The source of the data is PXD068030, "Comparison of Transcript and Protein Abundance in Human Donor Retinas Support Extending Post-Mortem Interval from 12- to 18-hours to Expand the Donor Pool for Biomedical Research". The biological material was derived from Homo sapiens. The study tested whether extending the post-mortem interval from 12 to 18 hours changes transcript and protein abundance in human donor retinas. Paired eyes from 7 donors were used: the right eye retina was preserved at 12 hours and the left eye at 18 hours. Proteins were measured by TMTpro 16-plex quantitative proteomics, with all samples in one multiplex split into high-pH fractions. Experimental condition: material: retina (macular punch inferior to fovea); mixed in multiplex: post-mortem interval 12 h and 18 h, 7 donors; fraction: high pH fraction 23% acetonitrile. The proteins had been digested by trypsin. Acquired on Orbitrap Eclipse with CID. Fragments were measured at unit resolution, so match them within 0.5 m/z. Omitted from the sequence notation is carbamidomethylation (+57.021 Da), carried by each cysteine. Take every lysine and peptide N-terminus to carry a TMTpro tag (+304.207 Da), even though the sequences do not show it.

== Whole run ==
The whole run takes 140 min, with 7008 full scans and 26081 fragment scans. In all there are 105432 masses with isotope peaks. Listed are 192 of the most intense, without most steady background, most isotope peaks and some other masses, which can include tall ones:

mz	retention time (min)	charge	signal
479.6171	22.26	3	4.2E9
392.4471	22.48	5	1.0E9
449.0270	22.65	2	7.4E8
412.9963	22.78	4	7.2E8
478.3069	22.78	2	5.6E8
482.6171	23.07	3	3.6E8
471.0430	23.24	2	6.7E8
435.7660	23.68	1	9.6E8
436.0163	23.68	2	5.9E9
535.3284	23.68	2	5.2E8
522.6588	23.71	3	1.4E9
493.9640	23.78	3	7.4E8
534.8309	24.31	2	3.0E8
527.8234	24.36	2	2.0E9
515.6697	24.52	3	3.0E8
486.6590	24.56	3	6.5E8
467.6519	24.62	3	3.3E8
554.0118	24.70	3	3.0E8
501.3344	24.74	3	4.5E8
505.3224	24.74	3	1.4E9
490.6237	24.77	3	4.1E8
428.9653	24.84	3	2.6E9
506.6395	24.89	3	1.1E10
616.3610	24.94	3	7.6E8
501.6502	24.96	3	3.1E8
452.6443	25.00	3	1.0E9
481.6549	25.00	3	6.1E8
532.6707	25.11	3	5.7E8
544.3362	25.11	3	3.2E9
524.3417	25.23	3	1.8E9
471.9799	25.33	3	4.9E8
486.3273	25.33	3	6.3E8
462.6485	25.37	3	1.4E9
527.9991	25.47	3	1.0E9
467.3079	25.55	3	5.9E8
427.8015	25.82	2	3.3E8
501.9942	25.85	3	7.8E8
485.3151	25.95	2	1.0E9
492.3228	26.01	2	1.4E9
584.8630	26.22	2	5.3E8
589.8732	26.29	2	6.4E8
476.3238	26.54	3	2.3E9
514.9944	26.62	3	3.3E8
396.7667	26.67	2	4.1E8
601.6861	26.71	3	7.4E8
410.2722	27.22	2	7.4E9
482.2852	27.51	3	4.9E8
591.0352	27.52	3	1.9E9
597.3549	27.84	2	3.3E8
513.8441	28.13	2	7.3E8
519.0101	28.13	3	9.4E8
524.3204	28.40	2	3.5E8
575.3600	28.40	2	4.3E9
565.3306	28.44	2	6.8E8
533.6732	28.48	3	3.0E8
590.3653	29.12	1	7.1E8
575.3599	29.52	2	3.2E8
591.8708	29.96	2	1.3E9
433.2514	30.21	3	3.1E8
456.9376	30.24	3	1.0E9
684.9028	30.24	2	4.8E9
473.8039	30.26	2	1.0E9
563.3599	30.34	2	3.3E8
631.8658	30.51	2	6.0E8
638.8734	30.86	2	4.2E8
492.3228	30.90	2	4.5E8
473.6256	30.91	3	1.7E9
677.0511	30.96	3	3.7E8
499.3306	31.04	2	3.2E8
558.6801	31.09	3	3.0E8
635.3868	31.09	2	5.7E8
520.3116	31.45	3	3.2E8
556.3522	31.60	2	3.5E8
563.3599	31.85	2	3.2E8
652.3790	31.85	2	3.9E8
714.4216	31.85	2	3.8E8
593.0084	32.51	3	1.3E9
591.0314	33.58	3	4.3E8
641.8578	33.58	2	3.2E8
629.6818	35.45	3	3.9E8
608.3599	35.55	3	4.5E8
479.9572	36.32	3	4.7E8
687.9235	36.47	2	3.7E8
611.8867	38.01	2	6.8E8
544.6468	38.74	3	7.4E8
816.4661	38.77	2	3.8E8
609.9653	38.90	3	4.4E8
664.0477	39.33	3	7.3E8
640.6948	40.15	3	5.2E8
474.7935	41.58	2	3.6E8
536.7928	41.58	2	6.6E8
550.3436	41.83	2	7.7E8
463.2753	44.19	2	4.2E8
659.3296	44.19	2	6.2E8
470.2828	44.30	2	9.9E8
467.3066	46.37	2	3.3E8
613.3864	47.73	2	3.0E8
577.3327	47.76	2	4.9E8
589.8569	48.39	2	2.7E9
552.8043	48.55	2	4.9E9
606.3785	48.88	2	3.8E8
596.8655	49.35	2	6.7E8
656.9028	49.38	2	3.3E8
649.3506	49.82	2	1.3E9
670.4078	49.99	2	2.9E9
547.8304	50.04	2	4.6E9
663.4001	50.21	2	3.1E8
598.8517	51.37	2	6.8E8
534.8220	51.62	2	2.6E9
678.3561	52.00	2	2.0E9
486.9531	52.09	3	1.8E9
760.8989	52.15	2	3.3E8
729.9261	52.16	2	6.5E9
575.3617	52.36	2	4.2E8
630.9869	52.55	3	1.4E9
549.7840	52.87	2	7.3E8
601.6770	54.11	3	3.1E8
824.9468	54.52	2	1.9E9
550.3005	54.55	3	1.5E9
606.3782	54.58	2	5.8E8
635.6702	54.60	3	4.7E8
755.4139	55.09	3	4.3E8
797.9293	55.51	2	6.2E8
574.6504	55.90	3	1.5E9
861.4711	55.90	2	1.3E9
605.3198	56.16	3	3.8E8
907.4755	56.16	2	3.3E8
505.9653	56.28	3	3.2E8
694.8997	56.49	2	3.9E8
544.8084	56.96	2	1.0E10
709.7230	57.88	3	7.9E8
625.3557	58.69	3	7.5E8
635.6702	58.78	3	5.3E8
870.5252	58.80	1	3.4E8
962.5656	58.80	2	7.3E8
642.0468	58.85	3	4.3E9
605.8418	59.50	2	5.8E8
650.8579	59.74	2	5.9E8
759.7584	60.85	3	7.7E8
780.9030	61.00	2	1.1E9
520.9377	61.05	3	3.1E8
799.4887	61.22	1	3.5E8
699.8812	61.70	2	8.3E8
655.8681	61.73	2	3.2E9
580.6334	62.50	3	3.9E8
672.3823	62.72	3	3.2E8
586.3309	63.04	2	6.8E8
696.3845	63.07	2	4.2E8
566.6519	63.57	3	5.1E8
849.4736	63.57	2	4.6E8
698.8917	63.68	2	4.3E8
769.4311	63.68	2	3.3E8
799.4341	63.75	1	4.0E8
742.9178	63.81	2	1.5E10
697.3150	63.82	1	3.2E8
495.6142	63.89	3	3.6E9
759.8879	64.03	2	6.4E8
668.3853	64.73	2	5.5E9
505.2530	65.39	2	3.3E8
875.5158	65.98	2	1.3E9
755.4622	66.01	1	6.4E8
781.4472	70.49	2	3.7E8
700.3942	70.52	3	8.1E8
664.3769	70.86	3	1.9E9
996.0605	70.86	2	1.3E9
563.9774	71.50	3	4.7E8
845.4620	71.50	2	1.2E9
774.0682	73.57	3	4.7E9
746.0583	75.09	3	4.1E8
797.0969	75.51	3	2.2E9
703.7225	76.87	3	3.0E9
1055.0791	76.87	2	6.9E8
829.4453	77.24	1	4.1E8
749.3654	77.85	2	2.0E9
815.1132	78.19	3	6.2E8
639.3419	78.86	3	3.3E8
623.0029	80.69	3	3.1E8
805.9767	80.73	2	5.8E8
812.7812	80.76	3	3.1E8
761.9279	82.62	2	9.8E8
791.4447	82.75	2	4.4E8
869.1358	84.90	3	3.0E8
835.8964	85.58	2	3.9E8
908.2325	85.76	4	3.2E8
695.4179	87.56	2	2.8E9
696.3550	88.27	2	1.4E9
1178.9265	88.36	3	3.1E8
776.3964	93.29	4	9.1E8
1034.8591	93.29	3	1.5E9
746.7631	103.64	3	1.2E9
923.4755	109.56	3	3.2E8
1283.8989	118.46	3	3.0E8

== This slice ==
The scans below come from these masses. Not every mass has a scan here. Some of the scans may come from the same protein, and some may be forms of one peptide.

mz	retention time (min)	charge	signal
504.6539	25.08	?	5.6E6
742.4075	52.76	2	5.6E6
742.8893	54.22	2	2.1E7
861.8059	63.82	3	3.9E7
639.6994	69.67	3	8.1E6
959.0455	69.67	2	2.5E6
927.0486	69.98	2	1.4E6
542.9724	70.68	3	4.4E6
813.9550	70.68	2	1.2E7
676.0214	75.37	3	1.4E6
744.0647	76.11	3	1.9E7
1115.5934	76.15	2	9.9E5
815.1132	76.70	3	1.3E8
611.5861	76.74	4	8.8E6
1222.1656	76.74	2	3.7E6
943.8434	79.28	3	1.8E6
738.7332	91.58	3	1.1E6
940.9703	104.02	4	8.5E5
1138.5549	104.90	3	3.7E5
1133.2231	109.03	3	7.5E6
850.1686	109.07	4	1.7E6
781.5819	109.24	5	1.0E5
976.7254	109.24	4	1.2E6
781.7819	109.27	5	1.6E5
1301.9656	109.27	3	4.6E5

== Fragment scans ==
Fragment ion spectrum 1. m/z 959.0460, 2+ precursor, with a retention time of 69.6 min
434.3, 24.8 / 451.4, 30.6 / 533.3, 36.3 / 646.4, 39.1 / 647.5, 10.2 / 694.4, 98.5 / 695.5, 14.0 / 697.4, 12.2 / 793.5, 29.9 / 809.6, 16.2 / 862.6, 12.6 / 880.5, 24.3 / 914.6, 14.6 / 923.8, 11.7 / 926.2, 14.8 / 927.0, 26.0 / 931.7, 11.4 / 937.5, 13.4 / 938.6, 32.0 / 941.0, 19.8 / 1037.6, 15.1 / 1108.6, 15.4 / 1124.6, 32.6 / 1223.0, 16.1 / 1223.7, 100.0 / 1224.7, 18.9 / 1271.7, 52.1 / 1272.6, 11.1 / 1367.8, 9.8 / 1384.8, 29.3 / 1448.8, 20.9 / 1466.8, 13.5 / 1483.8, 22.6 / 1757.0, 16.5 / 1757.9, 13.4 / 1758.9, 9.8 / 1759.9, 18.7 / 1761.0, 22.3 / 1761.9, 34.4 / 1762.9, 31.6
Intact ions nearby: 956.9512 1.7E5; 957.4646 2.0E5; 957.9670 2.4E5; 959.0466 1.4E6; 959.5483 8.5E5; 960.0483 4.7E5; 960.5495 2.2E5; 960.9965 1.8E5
Ranked matches:
1) EVIFSVEDGSVK - 99%
Peak labels:
mz,ion
451.4,y1
694.4,y4
809.6,y5
938.6,y6
1037.6,y7
1124.6,y8
1271.7,y9
1384.8,y10
1483.8,y11
434.3,b1
533.3,b2
646.4,b3
793.5,b4
880.5,b5
1108.6,b7
1223.7,b8
1466.8,b11
862.6,b5-H2O
1448.8,b11-H2O
1367.8,b10 or y10-NH3
647.5,b3 isotope
695.5,y4 isotope
1224.7,b8 isotope
1272.6,y9 isotope

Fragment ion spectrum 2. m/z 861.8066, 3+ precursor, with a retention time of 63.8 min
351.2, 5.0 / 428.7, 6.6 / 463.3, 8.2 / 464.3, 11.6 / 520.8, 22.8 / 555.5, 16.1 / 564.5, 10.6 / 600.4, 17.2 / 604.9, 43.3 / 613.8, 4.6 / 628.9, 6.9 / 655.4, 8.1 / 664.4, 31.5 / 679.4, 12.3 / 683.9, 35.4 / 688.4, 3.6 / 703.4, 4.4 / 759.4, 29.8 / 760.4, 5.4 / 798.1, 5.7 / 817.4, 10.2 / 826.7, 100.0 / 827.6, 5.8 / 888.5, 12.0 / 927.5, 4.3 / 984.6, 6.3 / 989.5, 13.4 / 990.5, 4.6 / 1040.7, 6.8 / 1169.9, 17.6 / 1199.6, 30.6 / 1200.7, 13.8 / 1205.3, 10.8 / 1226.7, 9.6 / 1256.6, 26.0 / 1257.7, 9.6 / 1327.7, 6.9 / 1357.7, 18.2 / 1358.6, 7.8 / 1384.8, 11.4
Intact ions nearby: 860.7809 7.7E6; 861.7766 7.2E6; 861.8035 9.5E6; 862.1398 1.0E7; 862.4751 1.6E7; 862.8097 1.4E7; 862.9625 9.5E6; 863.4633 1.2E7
Ranked matches:
1) SAPQAPALSVTGPITANSEQIAR - 99%
Peak labels:
mz,ion
703.4,y6
817.4,y7
888.5,y8
989.5,y9
1199.6,y11
600.4,y11^2+
1256.6,y12
628.9,y12^2+
1357.7,y13
679.4,y13^2+
463.3,b2
688.4,b4
759.4,b5
428.7,b6^2+
927.5,b7
464.3,b7^2+
1040.7,b8
520.8,b8^2+
564.5,b9^2+
1226.7,b10
613.8,b10^2+
1327.7,b11
664.4,b11^2+
1384.8,b12
798.1,b14^2+
984.6,b18^2+
1169.9,b21^2+
1205.3,b22^2+
655.4,b11-H2O^2+
683.9,b12-H2O^2+
760.4,b5 isotope
990.5,y9 isotope
1200.7,y11 isotope
1257.7,y12 isotope
1358.6,y13 isotope

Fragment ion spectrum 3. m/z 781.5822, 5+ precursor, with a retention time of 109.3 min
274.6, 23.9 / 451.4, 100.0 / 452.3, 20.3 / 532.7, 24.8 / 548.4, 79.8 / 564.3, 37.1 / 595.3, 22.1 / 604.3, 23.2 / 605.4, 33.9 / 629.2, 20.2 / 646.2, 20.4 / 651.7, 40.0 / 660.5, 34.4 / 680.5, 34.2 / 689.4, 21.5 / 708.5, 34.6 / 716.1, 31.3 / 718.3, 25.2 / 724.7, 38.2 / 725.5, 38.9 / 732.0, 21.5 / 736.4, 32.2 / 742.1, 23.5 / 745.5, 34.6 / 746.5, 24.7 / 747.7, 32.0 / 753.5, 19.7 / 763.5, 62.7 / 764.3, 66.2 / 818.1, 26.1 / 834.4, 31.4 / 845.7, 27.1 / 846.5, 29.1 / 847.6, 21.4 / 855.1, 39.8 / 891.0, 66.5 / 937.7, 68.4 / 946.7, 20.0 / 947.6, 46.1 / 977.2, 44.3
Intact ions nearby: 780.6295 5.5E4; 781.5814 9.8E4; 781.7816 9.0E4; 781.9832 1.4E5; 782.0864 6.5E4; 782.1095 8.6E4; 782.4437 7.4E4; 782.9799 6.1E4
Ranked matches:
1) ATDGSLQSEDWTLNMEICDIINETEEGPK - 90%
Peak labels:
mz,ion
451.4,y1
548.4,y2
274.6,y2^2+
605.4,y3
604.3,y8^2+
736.4,b5
532.7,b8^2+
718.3,b5-H2O
564.3,a3
855.1,y12^2+ or b13^2+
452.3,y1 isotope

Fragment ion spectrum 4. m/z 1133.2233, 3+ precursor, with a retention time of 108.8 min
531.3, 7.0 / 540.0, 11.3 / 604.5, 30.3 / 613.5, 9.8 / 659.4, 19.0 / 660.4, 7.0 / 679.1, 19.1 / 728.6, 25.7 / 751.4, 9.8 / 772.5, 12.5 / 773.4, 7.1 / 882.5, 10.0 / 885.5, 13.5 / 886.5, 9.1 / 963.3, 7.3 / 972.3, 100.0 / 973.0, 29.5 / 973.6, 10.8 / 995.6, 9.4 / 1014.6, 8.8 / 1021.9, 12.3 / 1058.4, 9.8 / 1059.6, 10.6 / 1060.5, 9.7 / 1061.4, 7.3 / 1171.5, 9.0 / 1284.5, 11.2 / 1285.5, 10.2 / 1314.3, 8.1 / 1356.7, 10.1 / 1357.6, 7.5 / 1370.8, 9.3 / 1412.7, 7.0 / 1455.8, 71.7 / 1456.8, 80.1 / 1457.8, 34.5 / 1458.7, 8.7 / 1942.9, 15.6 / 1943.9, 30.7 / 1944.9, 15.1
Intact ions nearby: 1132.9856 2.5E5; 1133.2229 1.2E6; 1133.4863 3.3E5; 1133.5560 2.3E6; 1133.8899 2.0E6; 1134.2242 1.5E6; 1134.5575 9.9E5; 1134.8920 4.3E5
Ranked matches:
1) VMSEMLTEMVPGQEDSSDLELLQELNR - 90%
Peak labels:
mz,ion
531.3,y4
659.4,y5
772.5,y6
885.5,y7
1014.6,y8
1942.9,y17
972.3,y17^2+
1021.9,y18^2+
751.4,b4
882.5,b5
995.6,b6
613.5,b8^2+
1356.7,b9
679.1,b9^2+
1455.8,b10
728.6,b10^2+
660.4,y5 isotope
773.4,y6 isotope
886.5,y7 isotope
1357.6,b9 isotope
1456.8,b10 isotope

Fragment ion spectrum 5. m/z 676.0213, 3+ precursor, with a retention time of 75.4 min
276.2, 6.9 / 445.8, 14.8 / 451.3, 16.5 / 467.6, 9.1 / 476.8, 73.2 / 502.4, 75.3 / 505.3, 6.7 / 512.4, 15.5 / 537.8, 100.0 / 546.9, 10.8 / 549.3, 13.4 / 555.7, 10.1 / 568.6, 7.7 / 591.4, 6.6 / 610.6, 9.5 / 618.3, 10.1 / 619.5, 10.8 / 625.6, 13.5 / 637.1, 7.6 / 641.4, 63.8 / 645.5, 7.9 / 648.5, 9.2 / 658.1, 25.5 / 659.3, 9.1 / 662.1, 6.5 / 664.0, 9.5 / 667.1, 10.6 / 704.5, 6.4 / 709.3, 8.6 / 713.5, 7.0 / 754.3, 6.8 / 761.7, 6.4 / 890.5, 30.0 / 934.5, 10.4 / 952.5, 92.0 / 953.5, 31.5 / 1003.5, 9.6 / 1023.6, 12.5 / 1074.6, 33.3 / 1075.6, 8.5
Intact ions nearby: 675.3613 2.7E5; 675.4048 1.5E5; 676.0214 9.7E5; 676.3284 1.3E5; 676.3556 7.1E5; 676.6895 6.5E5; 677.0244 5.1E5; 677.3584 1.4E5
Ranked matches:
1) MIPDELAPTYSLDTR - 99%
Peak labels:
mz,ion
276.2,y2
591.4,y5
754.3,y6
952.5,y8
476.8,y8^2+
1023.6,y9
512.4,y9^2+
549.3,b2
890.5,b5
445.8,b5^2+
1003.5,b6
502.4,b6^2+
1074.6,b7
537.8,b7^2+
637.1,b9^2+
934.5,y8-H2O
709.3,b10-H2O^2+
618.3,a3
953.5,y8 isotope
1075.6,b7 isotope

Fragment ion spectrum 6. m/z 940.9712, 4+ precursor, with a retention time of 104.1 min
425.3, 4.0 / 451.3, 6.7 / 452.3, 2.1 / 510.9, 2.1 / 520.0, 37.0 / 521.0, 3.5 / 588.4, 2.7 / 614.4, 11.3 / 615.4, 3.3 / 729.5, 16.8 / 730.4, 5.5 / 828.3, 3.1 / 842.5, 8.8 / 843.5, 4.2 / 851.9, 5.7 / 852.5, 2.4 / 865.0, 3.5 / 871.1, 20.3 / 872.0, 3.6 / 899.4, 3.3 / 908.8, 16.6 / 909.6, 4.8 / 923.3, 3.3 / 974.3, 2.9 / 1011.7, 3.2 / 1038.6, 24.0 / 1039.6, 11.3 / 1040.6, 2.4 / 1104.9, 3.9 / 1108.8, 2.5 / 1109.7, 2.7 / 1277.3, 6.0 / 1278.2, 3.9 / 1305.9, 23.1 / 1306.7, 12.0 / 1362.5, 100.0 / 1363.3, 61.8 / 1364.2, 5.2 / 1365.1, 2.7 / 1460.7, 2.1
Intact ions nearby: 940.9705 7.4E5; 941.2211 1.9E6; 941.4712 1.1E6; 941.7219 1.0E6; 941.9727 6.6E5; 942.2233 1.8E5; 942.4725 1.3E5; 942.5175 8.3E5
Ranked matches:
1) EFTDLMIEMEDQTNDVHEAGIPVLDYK - 90%
Peak labels:
mz,ion
451.3,y1
614.4,y2
729.5,y3
842.5,y4
1038.6,y6
520.0,y6^2+
1109.7,y17^2+
1108.8,b16^2+
1277.3,b19^2+
1305.9,b20^2+
1362.5,b21^2+
452.3,y1 isotope
615.4,y2 isotope
730.4,y3 isotope
843.5,y4 isotope
1039.6,y6 isotope

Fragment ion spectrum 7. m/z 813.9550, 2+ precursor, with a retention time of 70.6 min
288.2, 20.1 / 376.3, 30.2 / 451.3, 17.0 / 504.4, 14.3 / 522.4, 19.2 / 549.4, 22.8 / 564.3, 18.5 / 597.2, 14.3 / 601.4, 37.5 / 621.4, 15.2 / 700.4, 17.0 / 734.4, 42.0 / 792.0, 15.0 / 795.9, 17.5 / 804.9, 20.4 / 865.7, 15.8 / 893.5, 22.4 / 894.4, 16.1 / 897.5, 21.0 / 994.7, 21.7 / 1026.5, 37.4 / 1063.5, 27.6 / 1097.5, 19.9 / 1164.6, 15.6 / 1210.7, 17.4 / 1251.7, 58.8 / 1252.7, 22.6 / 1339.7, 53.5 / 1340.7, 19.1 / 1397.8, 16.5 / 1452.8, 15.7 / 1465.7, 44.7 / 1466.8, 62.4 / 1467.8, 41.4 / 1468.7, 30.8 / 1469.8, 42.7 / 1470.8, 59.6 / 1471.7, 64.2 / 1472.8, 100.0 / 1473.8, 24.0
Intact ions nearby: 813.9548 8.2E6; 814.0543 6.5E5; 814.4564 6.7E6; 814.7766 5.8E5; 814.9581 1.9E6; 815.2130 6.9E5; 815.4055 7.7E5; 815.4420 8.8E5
Ranked matches:
1) ASTGIYEALELR - 99%
Peak labels:
mz,ion
288.2,y2
601.4,y5
893.5,y7
1063.5,y9
1164.6,y10
1251.7,y11
376.3,b1
564.3,b3
621.4,b4
734.4,b5
897.5,b6
1026.5,b7
1097.5,b8
1210.7,b9
1339.7,b10
1452.8,b11
804.9,p-H2O^2+
894.4,y7 isotope
1252.7,y11 isotope
1340.7,b10 isotope

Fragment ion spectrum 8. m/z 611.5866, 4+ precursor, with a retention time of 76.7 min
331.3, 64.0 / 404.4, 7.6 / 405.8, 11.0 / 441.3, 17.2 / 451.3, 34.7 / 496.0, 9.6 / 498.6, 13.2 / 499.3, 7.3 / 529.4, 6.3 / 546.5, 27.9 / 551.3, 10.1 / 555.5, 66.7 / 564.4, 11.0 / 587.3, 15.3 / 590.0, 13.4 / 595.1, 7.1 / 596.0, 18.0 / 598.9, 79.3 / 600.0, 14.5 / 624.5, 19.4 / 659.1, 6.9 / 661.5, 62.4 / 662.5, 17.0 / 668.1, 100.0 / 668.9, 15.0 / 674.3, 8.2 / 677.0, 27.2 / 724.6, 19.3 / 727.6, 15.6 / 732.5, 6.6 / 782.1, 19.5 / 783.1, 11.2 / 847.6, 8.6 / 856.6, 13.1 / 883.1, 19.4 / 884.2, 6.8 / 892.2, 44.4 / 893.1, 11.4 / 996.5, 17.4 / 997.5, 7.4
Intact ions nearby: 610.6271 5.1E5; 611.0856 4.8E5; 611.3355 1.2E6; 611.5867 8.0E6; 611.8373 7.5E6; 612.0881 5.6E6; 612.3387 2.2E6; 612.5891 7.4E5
Ranked matches:
1) VFSN(deam)GADLSGVTEEAPLK - 95%
Peak labels:
mz,ion
451.3,y1
564.4,y2
661.5,y3
331.3,y3^2+
732.5,y4
496.0,y6^2+
596.0,y8^2+
624.5,y9^2+
668.1,y10^2+
724.6,y11^2+
782.1,y12^2+
404.4,b1
551.3,b2
996.5,b7
555.5,b8^2+
598.9,b9^2+
677.0,b11^2+
727.6,b12^2+
856.6,b14^2+
892.2,b15^2+
659.1,y10-H2O^2+
590.0,b9-H2O^2+
847.6,b14-H2O^2+
883.1,b15-H2O^2+
546.5,y7^2+ or y2-H2O
662.5,y3 isotope
997.5,b7 isotope

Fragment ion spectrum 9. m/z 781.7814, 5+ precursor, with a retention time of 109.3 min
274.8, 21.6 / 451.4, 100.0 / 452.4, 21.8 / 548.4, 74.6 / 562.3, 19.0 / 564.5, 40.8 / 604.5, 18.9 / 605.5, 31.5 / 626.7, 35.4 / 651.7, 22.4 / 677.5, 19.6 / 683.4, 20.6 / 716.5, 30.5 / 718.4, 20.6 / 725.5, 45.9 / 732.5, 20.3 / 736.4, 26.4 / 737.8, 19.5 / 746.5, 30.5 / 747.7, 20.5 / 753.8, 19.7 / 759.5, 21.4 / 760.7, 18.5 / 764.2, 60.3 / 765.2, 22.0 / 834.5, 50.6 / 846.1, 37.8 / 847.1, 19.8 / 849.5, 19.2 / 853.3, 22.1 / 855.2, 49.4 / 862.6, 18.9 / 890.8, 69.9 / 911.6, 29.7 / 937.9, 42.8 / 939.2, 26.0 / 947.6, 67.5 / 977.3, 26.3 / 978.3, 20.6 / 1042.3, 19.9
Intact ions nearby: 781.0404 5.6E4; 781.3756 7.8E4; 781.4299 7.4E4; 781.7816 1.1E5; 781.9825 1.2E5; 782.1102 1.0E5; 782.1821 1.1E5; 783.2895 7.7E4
Ranked matches:
1) ATDGSLQSEDWTLNMEICDIINETEEGPK selected as M+1 - 85%
Peak labels:
mz,ion
451.4,y1
548.4,y2
274.8,y2^2+
605.5,y3
604.5,y8^2+
911.6,y13^2+
736.4,b5
849.5,b6
1042.3,b16^2+
718.4,b5-H2O
564.5,a3
855.2,y12^2+ or b13^2+
977.3,b15^2+ or b7
452.4,y1 isotope

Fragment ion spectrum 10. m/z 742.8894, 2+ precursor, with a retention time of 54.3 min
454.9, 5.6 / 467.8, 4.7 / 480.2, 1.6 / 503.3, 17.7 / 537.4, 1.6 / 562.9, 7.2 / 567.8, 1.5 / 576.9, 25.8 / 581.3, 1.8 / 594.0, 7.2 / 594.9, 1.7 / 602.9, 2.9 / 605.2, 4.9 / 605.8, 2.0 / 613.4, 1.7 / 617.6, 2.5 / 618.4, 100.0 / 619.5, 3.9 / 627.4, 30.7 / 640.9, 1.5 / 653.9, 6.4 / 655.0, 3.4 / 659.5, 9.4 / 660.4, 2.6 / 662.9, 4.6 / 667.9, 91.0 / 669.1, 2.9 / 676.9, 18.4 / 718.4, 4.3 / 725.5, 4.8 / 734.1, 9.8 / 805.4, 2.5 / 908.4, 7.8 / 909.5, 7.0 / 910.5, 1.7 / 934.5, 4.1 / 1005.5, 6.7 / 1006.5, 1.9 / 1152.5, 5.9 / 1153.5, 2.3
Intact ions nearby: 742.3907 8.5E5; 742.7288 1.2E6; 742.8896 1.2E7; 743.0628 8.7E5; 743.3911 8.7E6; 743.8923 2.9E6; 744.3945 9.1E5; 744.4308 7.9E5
Ranked matches:
1) LYHSEAFTVN - 99%
Peak labels:
mz,ion
480.2,y4
581.3,b2
718.4,b3
805.4,b4
934.5,b5
1005.5,b6
503.3,b6^2+
1152.5,b7
576.9,b7^2+
627.4,b8^2+
676.9,b9^2+
618.4,b8-H2O^2+
667.9,b9-H2O^2+
734.1,p-H2O^2+
1006.5,b6 isotope
1153.5,b7 isotope

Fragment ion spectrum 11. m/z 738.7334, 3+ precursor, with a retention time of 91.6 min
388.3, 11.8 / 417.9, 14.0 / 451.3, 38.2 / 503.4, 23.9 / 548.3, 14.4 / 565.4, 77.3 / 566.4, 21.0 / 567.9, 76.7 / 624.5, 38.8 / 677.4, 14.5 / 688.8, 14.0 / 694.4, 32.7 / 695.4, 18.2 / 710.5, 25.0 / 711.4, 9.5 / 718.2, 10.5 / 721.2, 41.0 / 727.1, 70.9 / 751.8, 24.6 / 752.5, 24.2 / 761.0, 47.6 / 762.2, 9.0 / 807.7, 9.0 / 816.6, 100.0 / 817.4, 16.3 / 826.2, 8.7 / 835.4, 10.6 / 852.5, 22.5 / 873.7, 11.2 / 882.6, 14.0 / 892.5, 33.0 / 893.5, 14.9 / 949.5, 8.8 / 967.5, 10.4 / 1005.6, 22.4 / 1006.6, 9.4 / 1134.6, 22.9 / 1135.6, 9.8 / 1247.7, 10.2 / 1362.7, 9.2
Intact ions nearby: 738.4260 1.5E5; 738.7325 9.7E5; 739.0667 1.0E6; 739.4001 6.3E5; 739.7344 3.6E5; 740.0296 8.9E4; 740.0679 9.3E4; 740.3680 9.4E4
Ranked matches:
1) LDN(deam)LMLELDGTENK - 90%
Peak labels:
mz,ion
451.3,y1
565.4,y2
694.4,y3
852.5,y5
967.5,y6
727.1,y10^2+
892.5,b5
1005.6,b6
503.4,b6^2+
1134.6,b7
567.9,b7^2+
1247.7,b8
624.5,b8^2+
1362.7,b9
710.5,b10^2+
761.0,b11^2+
882.6,b13^2+
548.3,y2-NH3
677.4,y3-NH3
835.4,y5-NH3
949.5,y6-H2O
751.8,b11-H2O^2+
816.6,b12-H2O^2+
873.7,b13-H2O^2+
566.4,y2 isotope
695.4,y3 isotope
893.5,b5 isotope
1006.6,b6 isotope
1135.6,b7 isotope

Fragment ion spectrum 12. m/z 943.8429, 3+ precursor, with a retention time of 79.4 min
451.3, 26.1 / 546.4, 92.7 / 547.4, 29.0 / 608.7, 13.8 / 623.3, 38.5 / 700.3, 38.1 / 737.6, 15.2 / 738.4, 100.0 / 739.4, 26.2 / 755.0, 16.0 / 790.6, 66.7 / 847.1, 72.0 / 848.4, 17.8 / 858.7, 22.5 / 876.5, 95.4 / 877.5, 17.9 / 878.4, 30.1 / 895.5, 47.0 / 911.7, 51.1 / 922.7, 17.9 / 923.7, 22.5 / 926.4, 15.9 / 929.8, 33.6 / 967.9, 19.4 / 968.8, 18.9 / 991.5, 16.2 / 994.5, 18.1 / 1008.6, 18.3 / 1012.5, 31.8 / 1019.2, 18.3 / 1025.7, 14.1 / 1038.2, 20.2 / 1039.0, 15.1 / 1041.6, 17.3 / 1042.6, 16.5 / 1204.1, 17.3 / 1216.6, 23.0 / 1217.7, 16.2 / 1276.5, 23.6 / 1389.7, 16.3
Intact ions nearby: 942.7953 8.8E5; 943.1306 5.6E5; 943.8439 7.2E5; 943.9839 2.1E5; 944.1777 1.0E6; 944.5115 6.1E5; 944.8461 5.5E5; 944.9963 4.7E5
Ranked matches:
1) AAVPSGASTGIYEALELR(cit)DGDK - 40%
Peak labels:
mz,ion
451.3,y1
623.3,y3
738.4,y4
895.5,y5
1008.6,y6
546.4,b3
1216.6,b11
755.0,b13^2+
790.6,b14^2+
847.1,b15^2+
911.7,b16^2+
967.9,b17^2+
878.4,y5-NH3
991.5,y6-NH3
1041.6,y17-H2O^2+
547.4,b3 isotope
739.4,y4 isotope
1217.7,b11 isotope

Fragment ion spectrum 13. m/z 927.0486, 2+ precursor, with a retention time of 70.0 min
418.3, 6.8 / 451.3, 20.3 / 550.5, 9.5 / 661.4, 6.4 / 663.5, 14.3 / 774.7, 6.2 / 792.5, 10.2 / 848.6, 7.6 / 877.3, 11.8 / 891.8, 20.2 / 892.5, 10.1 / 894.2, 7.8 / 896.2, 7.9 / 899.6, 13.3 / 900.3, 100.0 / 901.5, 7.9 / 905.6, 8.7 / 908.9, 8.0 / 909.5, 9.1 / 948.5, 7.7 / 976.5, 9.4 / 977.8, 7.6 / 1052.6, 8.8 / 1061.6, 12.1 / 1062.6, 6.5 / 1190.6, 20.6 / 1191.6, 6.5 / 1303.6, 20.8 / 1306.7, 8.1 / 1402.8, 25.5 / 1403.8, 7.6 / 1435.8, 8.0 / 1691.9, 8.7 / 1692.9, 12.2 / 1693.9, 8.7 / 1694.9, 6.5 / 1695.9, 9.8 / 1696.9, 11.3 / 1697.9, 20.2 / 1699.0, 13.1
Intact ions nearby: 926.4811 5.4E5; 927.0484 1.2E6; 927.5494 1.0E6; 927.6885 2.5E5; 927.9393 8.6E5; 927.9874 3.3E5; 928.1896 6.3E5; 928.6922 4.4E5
Ranked matches:
1) LENSEALELVK - 99%
Peak labels:
mz,ion
451.3,y1
550.5,y2
663.5,y3
792.5,y4
905.6,y5
976.5,y6
1306.7,y9
1435.8,y10
418.3,b1
661.4,b3
877.3,b5
948.5,b6
1061.6,b7
1190.6,b8
1303.6,b9
1402.8,b10
1062.6,b7 isotope
1191.6,b8 isotope
1403.8,b10 isotope

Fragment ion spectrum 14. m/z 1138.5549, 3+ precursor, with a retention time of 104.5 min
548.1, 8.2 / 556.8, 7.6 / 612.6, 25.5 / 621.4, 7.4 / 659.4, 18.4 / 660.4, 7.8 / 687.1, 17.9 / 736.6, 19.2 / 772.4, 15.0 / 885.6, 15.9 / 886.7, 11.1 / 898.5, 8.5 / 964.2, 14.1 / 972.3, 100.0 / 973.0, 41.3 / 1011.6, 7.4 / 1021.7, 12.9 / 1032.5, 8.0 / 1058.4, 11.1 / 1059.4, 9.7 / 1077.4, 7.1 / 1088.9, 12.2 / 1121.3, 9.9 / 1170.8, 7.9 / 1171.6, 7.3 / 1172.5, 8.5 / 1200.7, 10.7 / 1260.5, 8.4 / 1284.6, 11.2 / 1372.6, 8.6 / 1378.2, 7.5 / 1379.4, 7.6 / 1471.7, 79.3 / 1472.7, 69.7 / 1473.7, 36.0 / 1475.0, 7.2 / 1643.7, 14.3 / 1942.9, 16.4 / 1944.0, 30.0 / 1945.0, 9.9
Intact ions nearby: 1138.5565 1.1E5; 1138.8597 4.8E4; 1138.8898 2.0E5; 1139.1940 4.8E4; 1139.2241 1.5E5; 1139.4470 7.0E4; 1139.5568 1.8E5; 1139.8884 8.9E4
Relative to scan 4, this peptide measures about 15.99 Da heavier. Shared peaks include that scan's y5, y6, y7, y17, y17^2+ and y18^2+. Moved by the same mass, divided by the ion's charge: scan 4's b5 to 898.5, b6 to 1011.6, b9 to 1372.6, b9^2+ to 687.1, b10 to 1471.7.
Ranked matches:
1) VM(ox)SEMLTEMVPGQEDSSDLELLQELNR - 50%
2) VMSEM(ox)LTEMVPGQEDSSDLELLQELNR - 40%
Peak labels for the leading candidate:
mz,ion
659.4,y5
772.4,y6
885.6,y7
1942.9,y17
972.3,y17^2+
1021.7,y18^2+
898.5,b5
1011.6,b6
556.8,b7^2+
1372.6,b9
687.1,b9^2+
1471.7,b10
736.6,b10^2+
1200.7,b19^2+
1378.2,b22^2+
1643.7,y14-NH3
1077.4,b17-H2O^2+
660.4,y5 isotope
886.7,y7 isotope
1472.7,b10 isotope

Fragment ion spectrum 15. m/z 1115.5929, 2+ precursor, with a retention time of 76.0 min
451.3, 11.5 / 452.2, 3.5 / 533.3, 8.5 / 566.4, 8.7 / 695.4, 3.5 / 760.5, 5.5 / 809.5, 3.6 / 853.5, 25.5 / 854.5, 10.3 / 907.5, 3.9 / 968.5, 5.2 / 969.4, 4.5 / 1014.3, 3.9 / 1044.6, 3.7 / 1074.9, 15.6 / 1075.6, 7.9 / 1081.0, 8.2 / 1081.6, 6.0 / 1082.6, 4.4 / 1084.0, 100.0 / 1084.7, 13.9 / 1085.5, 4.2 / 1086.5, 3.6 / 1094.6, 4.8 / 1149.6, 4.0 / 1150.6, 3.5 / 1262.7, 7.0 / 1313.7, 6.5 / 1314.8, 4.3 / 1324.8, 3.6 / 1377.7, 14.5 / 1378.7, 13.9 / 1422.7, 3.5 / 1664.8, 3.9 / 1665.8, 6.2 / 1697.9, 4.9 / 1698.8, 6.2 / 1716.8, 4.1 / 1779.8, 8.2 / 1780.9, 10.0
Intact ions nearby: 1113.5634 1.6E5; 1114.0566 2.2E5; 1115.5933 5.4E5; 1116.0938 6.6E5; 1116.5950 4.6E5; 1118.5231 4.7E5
Ranked matches:
1) LDNLM(ox)LELDGTEN(deam)K - 99%
Peak labels:
mz,ion
451.3,y1
566.4,y2
695.4,y3
853.5,y5
968.5,y6
1081.6,y7
1697.9,y12
533.3,b2
760.5,b4
907.5,b5
1149.6,b7
1262.7,b8
1377.7,b9
1664.8,b12
1779.8,b13
452.2,y1 isotope
854.5,y5 isotope
1082.6,y7 isotope
1150.6,b7 isotope
1378.7,b9 isotope
1698.8,y12 isotope
1780.9,b13 isotope

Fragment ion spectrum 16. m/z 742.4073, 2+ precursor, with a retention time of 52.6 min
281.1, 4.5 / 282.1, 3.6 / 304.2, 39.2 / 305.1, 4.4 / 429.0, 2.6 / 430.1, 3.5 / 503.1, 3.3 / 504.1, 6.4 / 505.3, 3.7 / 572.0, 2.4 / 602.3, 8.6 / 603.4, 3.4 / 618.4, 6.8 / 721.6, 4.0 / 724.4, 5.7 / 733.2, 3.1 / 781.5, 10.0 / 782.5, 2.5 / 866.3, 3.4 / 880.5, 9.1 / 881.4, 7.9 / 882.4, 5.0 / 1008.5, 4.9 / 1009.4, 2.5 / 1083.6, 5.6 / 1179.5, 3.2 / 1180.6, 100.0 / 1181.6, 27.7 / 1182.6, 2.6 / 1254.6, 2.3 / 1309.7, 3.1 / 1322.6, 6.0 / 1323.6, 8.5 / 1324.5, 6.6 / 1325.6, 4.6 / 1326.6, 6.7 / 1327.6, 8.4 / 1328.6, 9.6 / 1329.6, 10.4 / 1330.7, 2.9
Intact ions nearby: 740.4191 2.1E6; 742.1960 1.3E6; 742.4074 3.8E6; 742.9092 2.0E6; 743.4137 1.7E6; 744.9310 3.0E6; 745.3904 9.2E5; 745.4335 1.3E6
Ranked matches:
1) LSLYVADENR - 65%
Peak labels:
mz,ion
866.3,y7
618.4,b3
781.5,b4
880.5,b5
1309.7,b9
782.5,b4 isotope

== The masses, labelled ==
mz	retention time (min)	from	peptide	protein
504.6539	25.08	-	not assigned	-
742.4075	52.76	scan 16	LSLYVADENR (uncertain)	NEDD4L, if the peptide is right
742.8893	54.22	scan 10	LYHSEAFTVN	SERPINA1
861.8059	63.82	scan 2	SAPQAPALSVTGPITANSEQIAR	TOM1L2
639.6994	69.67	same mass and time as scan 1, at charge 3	EVIFSVEDGSVK	EML2
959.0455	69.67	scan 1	EVIFSVEDGSVK	EML2
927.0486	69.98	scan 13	LENSEALELVK	ENO2
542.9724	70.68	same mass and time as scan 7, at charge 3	ASTGIYEALELR	ENO2 (or a close relative)
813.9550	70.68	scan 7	ASTGIYEALELR	ENO2 (or a close relative)
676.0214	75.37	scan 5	MIPDELAPTYSLDTR	EML2
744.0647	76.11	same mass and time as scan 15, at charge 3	LDNLM(ox)LELDGTEN(deam)K	ENO2
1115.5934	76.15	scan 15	LDNLM(ox)LELDGTEN(deam)K	ENO2
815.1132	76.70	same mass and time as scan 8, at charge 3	VFSN(deam)GADLSGVTEEAPLK	SERPINA1
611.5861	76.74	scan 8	VFSN(deam)GADLSGVTEEAPLK	SERPINA1
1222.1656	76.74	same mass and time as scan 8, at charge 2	VFSN(deam)GADLSGVTEEAPLK	SERPINA1
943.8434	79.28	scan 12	AAVPSGASTGIYEALELR(cit)DGDK (only a guess)	ENO2 (or a close relative), if the peptide is right
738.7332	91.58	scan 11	LDN(deam)LMLELDGTENK	ENO2
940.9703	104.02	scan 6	EFTDLMIEMEDQTNDVHEAGIPVLDYK	PLXNB2
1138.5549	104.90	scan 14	VM(ox)SEMLTEMVPGQEDSSDLELLQELNR (site uncertain)	TOM1L2
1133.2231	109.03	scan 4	VMSEMLTEMVPGQEDSSDLELLQELNR	TOM1L2
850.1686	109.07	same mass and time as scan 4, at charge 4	VMSEMLTEMVPGQEDSSDLELLQELNR	TOM1L2
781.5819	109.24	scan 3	ATDGSLQSEDWTLNMEICDIINETEEGPK	TOM1L2
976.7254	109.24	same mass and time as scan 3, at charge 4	ATDGSLQSEDWTLNMEICDIINETEEGPK	TOM1L2
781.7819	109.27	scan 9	ATDGSLQSEDWTLNMEICDIINETEEGPK selected as M+1	TOM1L2
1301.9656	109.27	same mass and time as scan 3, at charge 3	ATDGSLQSEDWTLNMEICDIINETEEGPK	TOM1L2

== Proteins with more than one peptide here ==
- Scans 1 and 5: 2 peptides of Echinoderm microtubule-associated protein-like 2 (EML2, O95834). These scans cover residues 11-22 and 33-47 of its 649 residues.
- Scans 2, 3, 4, 9 and 14: 3 peptides of TOM1-like protein 2 (TOM1L2, Q6ZVM7). These scans cover residues 20-48, 201-223 and 237-263 of its 507 residues.
- Scans 7, 11, 13 and 15: 3 peptides of Gamma-enolase (ENO2, P09104). These scans cover residues 39-50, 90-103 and 218-228 of its 434 residues. 1 of the peptides could also come from a close relative. Scan 12 may belong here too.
- Scans 8 and 10: 2 peptides of Alpha-1-antitrypsin (SERPINA1, P01009). These scans cover residues 161-170 and 335-352 of its 418 residues.